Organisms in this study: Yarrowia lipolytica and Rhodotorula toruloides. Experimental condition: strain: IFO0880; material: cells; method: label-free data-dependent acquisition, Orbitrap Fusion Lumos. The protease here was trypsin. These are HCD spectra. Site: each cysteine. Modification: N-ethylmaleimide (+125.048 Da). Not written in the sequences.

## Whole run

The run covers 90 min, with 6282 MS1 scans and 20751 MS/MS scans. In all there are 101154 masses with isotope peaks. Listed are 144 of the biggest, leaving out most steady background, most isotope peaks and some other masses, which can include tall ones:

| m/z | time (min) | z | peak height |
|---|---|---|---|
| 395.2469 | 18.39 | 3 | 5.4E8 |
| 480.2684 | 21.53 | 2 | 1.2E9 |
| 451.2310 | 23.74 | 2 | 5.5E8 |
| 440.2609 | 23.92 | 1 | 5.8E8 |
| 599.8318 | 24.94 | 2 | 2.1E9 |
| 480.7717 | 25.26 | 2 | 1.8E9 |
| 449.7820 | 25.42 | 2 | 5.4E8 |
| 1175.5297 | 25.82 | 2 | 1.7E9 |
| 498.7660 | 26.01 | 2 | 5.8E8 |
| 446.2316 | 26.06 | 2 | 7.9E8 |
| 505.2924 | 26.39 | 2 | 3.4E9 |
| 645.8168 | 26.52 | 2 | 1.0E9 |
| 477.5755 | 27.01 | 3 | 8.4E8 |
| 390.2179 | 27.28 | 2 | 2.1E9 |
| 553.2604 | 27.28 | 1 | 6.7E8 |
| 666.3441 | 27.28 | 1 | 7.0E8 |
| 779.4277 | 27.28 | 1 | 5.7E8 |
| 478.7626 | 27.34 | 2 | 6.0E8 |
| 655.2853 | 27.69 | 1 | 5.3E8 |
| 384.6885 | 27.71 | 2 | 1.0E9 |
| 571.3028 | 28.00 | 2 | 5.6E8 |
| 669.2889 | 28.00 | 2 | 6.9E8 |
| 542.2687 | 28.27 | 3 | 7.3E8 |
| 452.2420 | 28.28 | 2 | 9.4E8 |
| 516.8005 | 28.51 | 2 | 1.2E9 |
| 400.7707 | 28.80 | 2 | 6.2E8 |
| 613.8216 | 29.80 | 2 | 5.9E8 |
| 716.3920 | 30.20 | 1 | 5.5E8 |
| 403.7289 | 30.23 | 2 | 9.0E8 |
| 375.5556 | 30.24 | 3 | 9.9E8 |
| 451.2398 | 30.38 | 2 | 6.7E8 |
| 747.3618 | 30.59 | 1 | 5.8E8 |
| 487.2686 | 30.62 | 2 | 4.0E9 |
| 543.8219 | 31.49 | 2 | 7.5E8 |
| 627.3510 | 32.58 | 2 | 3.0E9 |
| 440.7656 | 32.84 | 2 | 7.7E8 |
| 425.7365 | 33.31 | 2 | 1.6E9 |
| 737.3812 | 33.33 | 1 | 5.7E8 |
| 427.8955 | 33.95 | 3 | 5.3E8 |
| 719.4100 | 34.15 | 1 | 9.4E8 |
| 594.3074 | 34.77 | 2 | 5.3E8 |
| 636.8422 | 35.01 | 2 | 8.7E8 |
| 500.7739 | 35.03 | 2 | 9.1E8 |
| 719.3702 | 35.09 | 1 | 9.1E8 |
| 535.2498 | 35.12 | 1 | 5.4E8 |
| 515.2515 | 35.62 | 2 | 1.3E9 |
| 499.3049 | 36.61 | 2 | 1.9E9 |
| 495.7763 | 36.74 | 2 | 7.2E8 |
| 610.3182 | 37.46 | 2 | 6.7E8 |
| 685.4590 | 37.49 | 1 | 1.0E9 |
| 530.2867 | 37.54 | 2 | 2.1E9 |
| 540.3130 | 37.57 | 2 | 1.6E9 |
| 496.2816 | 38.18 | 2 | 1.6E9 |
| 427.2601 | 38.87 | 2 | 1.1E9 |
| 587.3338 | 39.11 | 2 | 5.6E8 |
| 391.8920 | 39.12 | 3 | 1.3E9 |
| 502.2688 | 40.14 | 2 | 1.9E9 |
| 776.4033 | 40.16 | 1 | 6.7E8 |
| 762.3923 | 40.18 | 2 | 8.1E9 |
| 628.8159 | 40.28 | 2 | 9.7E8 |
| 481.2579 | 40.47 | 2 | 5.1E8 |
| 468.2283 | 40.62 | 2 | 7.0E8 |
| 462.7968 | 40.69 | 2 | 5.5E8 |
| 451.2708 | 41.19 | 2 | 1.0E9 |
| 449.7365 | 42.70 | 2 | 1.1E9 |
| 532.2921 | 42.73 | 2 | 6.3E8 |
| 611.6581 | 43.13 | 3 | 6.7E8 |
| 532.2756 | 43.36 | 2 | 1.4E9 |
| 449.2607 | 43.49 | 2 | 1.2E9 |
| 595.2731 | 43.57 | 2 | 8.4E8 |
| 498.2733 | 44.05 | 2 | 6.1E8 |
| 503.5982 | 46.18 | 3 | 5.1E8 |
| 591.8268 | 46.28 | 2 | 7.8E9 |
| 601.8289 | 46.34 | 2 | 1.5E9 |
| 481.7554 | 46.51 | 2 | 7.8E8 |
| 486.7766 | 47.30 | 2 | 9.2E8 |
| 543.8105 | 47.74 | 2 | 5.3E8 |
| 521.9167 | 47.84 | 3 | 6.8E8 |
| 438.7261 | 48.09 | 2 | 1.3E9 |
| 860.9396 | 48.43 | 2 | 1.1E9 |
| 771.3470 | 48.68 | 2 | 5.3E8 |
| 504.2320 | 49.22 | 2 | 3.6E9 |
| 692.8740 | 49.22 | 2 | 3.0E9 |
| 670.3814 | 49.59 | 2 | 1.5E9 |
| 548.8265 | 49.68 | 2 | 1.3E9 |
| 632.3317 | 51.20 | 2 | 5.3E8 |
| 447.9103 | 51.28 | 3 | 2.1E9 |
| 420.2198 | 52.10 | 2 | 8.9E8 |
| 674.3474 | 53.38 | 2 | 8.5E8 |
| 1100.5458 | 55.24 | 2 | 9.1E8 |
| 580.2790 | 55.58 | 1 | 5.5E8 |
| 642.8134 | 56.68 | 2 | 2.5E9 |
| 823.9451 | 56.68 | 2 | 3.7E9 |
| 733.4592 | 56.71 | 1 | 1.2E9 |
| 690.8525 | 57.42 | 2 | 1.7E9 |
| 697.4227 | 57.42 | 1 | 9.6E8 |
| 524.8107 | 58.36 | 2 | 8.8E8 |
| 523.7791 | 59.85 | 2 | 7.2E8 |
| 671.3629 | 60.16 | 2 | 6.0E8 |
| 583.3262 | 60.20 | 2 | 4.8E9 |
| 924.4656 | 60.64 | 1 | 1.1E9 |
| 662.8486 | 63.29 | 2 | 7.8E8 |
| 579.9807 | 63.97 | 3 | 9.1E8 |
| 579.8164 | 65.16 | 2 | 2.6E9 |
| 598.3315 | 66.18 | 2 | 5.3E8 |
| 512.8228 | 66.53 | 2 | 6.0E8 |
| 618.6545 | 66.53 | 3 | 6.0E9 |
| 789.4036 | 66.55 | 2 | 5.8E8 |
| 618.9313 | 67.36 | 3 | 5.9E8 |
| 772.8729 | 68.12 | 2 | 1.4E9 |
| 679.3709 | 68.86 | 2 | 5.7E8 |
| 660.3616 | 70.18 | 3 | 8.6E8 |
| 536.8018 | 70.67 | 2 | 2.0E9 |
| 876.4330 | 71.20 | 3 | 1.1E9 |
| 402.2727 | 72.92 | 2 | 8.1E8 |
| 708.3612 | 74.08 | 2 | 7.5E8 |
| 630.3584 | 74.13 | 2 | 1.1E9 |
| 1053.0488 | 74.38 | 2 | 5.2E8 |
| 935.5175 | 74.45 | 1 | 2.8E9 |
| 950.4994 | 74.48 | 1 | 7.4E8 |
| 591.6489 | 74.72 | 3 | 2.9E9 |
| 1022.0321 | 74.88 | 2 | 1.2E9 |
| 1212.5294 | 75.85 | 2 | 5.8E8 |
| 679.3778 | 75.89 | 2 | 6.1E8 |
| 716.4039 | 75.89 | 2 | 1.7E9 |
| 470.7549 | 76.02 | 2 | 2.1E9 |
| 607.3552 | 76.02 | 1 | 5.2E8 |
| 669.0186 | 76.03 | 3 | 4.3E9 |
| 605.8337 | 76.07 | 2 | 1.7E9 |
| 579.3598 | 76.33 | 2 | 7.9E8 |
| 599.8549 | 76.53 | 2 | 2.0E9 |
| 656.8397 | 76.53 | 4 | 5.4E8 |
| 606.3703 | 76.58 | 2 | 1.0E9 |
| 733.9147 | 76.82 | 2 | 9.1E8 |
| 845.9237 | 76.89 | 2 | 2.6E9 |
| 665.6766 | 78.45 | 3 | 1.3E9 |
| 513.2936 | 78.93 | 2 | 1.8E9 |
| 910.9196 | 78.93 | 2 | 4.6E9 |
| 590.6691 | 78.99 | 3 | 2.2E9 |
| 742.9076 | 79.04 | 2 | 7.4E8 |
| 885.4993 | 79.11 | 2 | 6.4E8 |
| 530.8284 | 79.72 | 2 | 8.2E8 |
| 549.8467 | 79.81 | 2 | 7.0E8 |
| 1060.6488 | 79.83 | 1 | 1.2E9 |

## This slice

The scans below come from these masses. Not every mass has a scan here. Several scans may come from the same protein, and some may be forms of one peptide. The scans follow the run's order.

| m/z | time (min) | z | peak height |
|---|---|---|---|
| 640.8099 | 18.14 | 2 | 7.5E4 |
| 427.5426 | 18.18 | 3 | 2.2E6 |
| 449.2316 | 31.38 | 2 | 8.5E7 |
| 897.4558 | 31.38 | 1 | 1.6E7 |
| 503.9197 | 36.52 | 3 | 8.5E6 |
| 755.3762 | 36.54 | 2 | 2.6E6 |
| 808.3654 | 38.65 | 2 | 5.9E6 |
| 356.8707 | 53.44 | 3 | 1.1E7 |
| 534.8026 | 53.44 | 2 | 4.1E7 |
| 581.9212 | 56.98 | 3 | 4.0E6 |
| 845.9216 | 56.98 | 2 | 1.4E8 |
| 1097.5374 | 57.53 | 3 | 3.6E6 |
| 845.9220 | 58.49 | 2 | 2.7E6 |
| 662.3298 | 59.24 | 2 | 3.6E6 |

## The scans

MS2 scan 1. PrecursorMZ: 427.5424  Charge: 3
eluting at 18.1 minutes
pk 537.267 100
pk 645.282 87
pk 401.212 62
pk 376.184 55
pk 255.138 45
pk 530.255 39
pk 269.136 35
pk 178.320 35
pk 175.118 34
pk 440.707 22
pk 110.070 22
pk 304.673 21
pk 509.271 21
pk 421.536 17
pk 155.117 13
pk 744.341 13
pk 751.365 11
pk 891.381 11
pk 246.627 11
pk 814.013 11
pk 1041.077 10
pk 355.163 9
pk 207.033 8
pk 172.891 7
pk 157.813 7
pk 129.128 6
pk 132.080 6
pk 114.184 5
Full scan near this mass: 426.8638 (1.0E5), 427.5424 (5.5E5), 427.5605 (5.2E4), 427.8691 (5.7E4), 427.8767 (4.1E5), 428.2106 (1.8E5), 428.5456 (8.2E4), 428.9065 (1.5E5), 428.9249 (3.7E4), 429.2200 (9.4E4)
Assignment: WRGHVDEPER [near certain]
Fragment ions: H immonium 110.070; y1 175.118; b4^2+ 269.136; b6^2+ 376.184; y3 401.212; p-H2O^3+ 421.536; b7^2+ 440.707; a4 509.271; y4 530.255; b4 537.267; y5 645.282; b6 751.365

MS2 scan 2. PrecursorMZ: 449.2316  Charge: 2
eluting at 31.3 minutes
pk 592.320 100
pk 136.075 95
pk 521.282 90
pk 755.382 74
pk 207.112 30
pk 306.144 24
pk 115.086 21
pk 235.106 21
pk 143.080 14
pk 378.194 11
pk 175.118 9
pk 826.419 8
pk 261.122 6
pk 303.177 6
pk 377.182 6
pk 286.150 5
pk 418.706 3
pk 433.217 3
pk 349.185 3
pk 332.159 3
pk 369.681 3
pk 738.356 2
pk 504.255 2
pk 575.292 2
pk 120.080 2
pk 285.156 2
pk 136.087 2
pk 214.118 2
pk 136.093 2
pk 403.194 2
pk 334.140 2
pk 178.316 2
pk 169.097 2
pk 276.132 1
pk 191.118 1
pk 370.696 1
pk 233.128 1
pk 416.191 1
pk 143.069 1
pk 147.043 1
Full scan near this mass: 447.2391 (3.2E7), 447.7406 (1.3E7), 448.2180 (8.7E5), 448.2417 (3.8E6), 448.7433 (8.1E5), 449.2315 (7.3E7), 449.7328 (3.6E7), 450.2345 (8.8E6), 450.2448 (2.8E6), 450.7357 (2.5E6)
Assignment: AAYAAFQR [near certain]
Fragment ions: a2 115.086; F immonium 120.080; Y immonium 136.075; b2 143.080; y1 175.118; int AY-CO 207.112; int AY 235.106; int FQ 276.132; y2-NH3 286.150; y2 303.177; b3 306.144; a4 349.185; y6-NH3^2+ 369.681; b4 377.182; y6^2+ 378.194; y3-NH3 433.217; y4-NH3 504.255; y4 521.282; y5-NH3 575.292; y5 592.320; y6-NH3 738.356; y6 755.382; y7 826.419

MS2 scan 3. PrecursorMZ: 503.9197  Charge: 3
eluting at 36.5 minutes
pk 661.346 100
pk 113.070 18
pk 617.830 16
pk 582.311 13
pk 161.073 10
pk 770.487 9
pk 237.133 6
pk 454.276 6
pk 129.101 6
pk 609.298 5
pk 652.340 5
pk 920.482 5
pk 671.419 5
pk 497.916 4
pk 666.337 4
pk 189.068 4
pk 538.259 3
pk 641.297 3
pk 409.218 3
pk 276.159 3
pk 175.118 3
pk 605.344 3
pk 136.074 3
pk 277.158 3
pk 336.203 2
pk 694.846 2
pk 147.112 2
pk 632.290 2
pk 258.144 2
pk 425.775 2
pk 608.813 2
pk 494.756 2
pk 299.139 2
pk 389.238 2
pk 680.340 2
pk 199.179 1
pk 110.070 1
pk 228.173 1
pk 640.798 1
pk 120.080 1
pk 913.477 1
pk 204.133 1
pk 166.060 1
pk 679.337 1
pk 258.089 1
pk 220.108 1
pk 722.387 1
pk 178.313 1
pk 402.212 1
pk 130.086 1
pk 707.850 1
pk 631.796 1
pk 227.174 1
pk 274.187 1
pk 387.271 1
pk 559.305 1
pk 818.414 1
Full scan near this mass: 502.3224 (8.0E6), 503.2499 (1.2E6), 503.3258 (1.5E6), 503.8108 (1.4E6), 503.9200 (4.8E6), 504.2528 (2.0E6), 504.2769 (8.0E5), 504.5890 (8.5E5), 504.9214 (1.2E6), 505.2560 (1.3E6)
Assignment: GMSASRPTLAEAYR [near certain]
Fragment ions: Y immonium 136.074; a2 161.073; y1 175.118; b2 189.068; b3-H2O 258.089; int SASR 402.212; y3 409.218; p-H2O^3+ 497.916; y4 538.259; y10^2+ 582.311; y5 609.298; y11^2+ 617.830; y12-H2O^2+ 652.340; y12^2+ 661.346; y6 722.387; y8 920.482

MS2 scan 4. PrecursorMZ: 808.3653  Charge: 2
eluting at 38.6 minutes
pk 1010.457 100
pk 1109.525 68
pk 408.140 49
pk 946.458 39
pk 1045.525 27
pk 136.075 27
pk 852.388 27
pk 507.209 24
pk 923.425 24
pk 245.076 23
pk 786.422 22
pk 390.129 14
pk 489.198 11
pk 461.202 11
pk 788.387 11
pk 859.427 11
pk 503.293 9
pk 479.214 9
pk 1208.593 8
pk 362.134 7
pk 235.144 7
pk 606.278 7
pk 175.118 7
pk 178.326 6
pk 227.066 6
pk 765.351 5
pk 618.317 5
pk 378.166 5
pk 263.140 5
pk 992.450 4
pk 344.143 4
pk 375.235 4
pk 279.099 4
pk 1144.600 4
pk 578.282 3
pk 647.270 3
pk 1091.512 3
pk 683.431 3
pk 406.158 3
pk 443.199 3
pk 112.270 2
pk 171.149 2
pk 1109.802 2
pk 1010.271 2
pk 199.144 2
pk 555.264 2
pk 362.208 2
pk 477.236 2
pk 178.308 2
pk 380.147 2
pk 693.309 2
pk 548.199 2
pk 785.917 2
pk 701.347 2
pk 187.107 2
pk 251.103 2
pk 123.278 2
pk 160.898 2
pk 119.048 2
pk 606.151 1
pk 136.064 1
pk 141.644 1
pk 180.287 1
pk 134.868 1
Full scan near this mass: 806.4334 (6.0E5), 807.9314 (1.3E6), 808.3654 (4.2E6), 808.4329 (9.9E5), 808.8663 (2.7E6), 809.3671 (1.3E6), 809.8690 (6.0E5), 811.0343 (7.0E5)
Assignment: EDYVVSASM(+15.99)DQTVR [near certain]
Fragment ions: Y immonium 136.075; int VV-CO 171.149; y1 175.118; int VS 187.107; int VV 199.144; b2-H2O 227.066; int YV-CO 235.144; b2 245.076; int DY-CO 251.103; int YV 263.140; int DY 279.099; int YVV 362.208; y3 375.235; int DYV 378.166; a3 380.147; b3-H2O 390.129; b3 408.140; int DYVV 477.236; a4 479.214; b4-H2O 489.198; y4 503.293; b4 507.209; y10^2+ 555.264; a5 578.282; b5 606.278; y5 618.317; b6 693.309; y6 765.351; y7-CH4SO 788.387; y7 852.388; y8-CH4SO 859.427; y8 923.425; y9-CH4SO 946.458; y9-H2O 992.450; y9 1010.457; y10-CH4SO 1045.525; y10-H2O 1091.512; y10 1109.525; y11-CH4SO 1144.600; y11 1208.593

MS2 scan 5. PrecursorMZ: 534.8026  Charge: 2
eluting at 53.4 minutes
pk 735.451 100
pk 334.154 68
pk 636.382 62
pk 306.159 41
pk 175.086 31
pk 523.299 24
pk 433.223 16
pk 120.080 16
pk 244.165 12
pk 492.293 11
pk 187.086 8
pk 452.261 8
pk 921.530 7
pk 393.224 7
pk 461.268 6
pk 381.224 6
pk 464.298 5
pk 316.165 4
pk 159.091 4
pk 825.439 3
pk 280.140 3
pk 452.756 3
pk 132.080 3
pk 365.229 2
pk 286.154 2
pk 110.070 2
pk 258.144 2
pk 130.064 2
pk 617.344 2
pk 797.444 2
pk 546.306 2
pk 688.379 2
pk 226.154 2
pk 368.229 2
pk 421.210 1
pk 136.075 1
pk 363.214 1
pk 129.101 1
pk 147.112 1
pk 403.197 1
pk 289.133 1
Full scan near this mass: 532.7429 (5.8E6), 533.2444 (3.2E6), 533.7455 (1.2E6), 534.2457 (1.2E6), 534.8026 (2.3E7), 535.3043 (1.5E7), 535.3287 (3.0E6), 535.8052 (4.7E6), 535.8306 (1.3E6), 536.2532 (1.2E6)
Assignment: FWVLAAHPK [near certain]
Fragment ions: H immonium 110.070; F immonium 120.080; y1-H2O 129.101; y1 147.112; W immonium 159.091; y2-H2O 226.154; y2 244.165; int AAH 280.140; int WV 286.154; a2 306.159; b2 334.154; y3-H2O 363.214; y7^2+ 368.229; y3 381.224; int LAAH 393.224; b3 433.223; y4 452.261; y8-NH3^2+ 452.756; y8^2+ 461.268; y5 523.299; b4 546.306; b5 617.344; y6 636.382; b6 688.379; y7 735.451; a7 797.444; b7 825.439; y8 921.530

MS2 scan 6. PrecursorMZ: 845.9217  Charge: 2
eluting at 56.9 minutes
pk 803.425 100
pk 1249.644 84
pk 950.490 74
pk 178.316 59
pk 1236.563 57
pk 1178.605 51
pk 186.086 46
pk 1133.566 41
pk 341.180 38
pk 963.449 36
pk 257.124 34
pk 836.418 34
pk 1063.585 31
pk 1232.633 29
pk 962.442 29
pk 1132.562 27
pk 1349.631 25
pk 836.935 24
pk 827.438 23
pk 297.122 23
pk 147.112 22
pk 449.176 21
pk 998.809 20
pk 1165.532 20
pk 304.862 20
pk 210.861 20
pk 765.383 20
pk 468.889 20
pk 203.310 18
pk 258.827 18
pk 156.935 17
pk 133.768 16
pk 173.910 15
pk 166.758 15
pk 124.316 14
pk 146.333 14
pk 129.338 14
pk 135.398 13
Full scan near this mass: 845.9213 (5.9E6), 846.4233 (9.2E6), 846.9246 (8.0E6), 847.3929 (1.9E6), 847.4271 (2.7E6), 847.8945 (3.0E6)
Assignment: ANAGQADLFGNTDAVVK [near certain]
Fragment ions: y1 147.112; b2 186.086; b3 257.124; b4-NH3 297.122; y8 803.425; y9 950.490; y10 1063.585; y11 1178.605; y12-NH3 1232.633; y12 1249.644

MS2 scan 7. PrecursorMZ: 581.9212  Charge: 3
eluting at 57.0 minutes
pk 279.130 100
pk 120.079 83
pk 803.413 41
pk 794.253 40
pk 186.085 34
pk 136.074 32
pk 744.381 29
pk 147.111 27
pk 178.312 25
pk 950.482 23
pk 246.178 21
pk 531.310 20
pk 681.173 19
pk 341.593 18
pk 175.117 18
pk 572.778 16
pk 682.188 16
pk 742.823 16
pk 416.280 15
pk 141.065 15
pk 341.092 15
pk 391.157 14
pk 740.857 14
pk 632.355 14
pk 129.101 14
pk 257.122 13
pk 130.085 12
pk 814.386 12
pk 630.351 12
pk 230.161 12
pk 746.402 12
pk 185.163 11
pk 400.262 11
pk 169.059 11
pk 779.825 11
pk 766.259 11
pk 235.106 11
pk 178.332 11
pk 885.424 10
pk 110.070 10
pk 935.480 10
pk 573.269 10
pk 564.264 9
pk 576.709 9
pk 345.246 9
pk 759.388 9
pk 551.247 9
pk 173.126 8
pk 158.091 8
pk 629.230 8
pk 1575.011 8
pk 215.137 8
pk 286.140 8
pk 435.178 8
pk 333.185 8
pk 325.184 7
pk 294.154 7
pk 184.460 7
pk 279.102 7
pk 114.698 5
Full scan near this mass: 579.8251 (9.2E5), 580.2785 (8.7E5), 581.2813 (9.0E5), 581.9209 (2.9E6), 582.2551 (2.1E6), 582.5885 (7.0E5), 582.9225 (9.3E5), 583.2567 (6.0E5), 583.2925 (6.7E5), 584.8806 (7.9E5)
Against scan 6, this peptide measures about 52.91 Da heavier. Shared peaks include scan 6's b2, b3, y1, y8 and y9.
Assignment: ANAGQADLFGNTDAVVK with an iron(III) ion in place of three protons (+52.911 Da); the site is not settled [very likely]
Fragment ions: F immonium 120.079; y1-H2O 129.101; y1-NH3 130.085; y1 147.111; a2 158.091; b2-NH3 169.059; y3^2+ 173.126; b2 186.085; y2 246.178; b3 257.122; y3 345.246; y4 416.280; y5 531.310; y6 632.355; b7 681.173; y7 746.402; a8 766.259; y15^2+ 779.825; b8 794.253; y8 803.413; y9 950.482

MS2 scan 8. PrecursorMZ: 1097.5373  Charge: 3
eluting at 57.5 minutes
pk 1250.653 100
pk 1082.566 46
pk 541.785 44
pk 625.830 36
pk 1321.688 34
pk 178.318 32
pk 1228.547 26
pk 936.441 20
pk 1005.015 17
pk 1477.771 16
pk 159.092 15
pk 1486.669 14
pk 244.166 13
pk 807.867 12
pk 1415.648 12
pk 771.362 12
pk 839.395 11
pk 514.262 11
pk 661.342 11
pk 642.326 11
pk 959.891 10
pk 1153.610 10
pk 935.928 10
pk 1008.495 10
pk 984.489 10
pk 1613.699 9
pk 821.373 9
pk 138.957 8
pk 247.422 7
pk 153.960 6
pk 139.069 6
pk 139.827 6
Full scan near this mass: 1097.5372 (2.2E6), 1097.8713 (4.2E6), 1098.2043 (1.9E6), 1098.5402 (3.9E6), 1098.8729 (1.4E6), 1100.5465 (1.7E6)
Assignment: DRIEQEGPSSEWAGASIGVAPAPGTQQQQAPK [very likely]
Fragment ions: W immonium 159.092; y2 244.166; b4 514.262; y10^2+ 541.785; y12^2+ 625.830; b5 642.326; y13^2+ 661.342; b6 771.362; b18^2+ 935.928; y10 1082.566; y11 1153.610; b11 1228.547; y12 1250.653; y13 1321.688; b28-H2O^2+ 1415.648; y15 1477.771; b15 1613.699

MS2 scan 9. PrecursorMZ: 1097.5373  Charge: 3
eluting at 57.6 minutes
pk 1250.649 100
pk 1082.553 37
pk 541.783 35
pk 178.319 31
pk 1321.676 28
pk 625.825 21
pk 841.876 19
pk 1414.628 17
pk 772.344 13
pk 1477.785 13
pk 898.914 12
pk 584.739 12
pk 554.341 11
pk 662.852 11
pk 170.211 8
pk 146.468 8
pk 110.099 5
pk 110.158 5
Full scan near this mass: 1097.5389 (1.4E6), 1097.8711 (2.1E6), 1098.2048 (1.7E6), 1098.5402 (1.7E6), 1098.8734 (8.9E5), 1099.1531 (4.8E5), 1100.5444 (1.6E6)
Same precursor as scan 8 and at about the same time. Recurring here: scan 8's y10, y10^2+, y12, y12^2+, y13 and y15.
Assignment: DRIEQEGPSSEWAGASIGVAPAPGTQQQQAPK [toss-up]
Fragment ions: y10^2+ 541.783; y12^2+ 625.825; b16-H2O^2+ 841.876; b17-NH3^2+ 898.914; y10 1082.553; y12 1250.649; y13 1321.676; b12 1414.628; y15 1477.785

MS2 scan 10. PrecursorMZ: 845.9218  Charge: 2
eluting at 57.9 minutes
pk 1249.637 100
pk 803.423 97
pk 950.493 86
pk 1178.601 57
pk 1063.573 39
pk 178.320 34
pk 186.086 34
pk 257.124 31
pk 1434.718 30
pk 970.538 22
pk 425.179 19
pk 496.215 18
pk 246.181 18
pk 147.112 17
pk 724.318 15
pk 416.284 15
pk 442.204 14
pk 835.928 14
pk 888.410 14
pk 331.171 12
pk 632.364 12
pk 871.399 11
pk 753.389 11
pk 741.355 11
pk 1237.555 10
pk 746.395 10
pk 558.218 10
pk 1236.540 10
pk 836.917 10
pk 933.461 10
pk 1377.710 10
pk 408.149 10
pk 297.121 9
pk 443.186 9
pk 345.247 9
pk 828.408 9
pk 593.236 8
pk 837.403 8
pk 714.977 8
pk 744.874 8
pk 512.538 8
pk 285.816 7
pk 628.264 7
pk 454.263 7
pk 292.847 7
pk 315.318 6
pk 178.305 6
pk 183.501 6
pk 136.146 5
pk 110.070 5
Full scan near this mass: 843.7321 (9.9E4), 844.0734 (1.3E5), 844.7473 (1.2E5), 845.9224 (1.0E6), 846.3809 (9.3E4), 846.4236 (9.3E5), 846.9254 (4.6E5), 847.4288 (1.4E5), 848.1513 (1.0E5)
The same precursor as scan 6. The peaks in common include scan 6's b2, b3, y1, y8, y9, y10, y11 and y12.
Assignment: ANAGQADLFGNTDAVVK [near certain]
Fragment ions: y1 147.112; b2 186.086; y2 246.181; b3 257.124; b4-NH3 297.121; y3 345.247; y4 416.284; b5-NH3 425.179; b5 442.204; b6-NH3 496.215; b7 628.264; y6 632.364; b8-NH3 724.318; b8 741.355; y15-NH3^2+ 744.874; y7 746.395; y15^2+ 753.389; y8 803.423; p-H2O^2+ 836.917; p-NH3^2+ 837.403; b9-NH3 871.399; b9 888.410; y9-NH3 933.461; y9 950.493; y10 1063.573; y11 1178.601; y12 1249.637; y13 1377.710; y14 1434.718

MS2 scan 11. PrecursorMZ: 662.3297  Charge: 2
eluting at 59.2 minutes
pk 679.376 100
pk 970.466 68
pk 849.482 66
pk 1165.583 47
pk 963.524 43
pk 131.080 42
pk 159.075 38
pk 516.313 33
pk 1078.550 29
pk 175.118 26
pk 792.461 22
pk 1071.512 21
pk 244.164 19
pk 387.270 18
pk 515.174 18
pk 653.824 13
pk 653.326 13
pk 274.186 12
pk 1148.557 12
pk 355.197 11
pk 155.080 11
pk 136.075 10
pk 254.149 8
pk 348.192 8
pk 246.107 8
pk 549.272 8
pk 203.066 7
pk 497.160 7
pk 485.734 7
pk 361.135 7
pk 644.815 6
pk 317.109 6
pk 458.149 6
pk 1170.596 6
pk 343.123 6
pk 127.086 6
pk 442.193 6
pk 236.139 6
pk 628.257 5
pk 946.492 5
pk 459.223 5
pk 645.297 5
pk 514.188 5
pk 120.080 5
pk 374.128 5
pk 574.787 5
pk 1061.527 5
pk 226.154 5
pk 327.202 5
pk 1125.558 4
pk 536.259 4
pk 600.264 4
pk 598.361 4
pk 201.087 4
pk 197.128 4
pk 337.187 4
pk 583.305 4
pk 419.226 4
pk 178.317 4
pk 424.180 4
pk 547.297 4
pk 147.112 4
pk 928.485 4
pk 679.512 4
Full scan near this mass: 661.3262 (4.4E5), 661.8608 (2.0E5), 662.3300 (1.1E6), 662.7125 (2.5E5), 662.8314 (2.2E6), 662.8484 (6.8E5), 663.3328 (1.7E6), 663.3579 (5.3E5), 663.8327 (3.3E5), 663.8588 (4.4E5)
Assignment: SASDNGLYELVR [near certain]
Fragment ions: a2 131.080; Y immonium 136.075; b2 159.075; y1 175.118; int SD 203.066; b3 246.107; y2 274.186; int SDN 317.109; b4-H2O 343.123; b4 361.135; int SDNG 374.128; y3 387.270; b5-NH3 458.149; b6-H2O 514.188; b6-NH3 515.174; y4 516.313; y10-NH3^2+ 574.787; b7-NH3 628.257; p-H2O^2+ 653.326; p-H2O^2+ iso1 653.824; y5 679.376; y6 792.461; y7 849.482; y8-NH3 946.492; y8 963.524; y9-NH3 1061.527; y9 1078.550; y10-NH3 1148.557; y10 1165.583

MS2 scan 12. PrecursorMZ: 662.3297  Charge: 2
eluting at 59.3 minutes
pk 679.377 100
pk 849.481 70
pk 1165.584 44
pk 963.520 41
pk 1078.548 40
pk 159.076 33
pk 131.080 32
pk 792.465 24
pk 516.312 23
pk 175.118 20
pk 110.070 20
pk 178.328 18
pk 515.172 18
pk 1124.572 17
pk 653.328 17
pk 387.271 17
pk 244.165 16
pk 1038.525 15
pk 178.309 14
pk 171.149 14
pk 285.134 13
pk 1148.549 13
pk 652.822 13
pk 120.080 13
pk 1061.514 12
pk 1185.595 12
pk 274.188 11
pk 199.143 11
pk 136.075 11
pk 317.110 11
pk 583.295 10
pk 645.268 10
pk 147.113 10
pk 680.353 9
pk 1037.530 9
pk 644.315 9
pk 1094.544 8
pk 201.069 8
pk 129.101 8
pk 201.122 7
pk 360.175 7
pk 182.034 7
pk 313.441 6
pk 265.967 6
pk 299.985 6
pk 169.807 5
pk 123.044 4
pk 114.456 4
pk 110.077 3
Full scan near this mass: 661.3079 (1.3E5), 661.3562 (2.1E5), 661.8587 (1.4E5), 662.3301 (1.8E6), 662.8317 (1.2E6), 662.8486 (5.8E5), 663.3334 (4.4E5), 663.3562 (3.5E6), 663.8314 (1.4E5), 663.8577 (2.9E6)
The same precursor as scan 11 and at about the same time. Recurring here: that scan's y3, y4, y5, y6, y7, y8, y9 and y10.
Assignment: SASDNGLYELVR [near certain]
Fragment ions: a2 131.080; Y immonium 136.075; b2 159.076; y1 175.118; y2 274.188; int SDN 317.110; y3 387.271; b6-NH3 515.172; y4 516.312; y10^2+ 583.295; p-H2O^2+ 653.328; y5 679.377; y6 792.465; y7 849.481; y8 963.520; y9-NH3 1061.514; y9 1078.548; y10-NH3 1148.549; y10 1165.584

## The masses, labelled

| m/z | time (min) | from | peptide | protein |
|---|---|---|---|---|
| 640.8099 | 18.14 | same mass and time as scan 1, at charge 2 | WRGHVDEPER | Nucleolar complex-associated protein 3 (A0A0K3C7P2) |
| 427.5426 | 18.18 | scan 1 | WRGHVDEPER | Nucleolar complex-associated protein 3 (A0A0K3C7P2) |
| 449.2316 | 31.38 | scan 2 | AAYAAFQR | Coatomer subunit alpha (A0A061BGH0) |
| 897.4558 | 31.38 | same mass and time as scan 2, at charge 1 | AAYAAFQR | Coatomer subunit alpha (A0A061BGH0) |
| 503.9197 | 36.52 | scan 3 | GMSASRPTLAEAYR | Nucleolar complex-associated protein 3 (A0A0K3C7P2) |
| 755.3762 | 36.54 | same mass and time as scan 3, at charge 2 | GMSASRPTLAEAYR | Nucleolar complex-associated protein 3 (A0A0K3C7P2) |
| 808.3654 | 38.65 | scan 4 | EDYVVSASM(+15.99)DQTVR | Coatomer subunit alpha (A0A061BGH0) |
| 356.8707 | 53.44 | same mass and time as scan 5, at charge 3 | FWVLAAHPK | Coatomer subunit alpha (A0A061BGH0) |
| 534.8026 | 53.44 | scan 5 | FWVLAAHPK | Coatomer subunit alpha (A0A061BGH0) |
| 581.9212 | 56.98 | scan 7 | ANAGQADLFGNTDAVVK, carrying an iron(III) ion in place of three protons (+52.911 Da) at an undetermined site | Coatomer subunit alpha (A0A061BGH0) |
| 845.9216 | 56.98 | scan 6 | ANAGQADLFGNTDAVVK | Coatomer subunit alpha (A0A061BGH0) |
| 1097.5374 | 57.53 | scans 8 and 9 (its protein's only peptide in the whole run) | DRIEQEGPSSEWAGASIGVAPAPGTQQQQAPK | BRCA1-associated protein (A0A2T0AJR7) (rests on one peptide) |
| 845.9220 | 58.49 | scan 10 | ANAGQADLFGNTDAVVK | Coatomer subunit alpha (A0A061BGH0) |
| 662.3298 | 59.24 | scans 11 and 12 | SASDNGLYELVR | Coatomer subunit alpha (A0A061BGH0) |

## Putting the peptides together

- Scans 1 and 3: 2 peptides of Nucleolar complex-associated protein 3 (FGENESH: predicted gene_1.709, A0A0K3C7P2). These scans cover residues 125-138 and 967-976 of its 1012 residues.
- Scans 2, 4, 5, 6, 7, 10, 11 and 12: 5 peptides of Coatomer subunit alpha (RHTO0S_13e04566g, A0A061BGH0). These scans cover residues 149-162, 188-204, 300-308, 389-400 and 1034-1041 of its 1241 residues.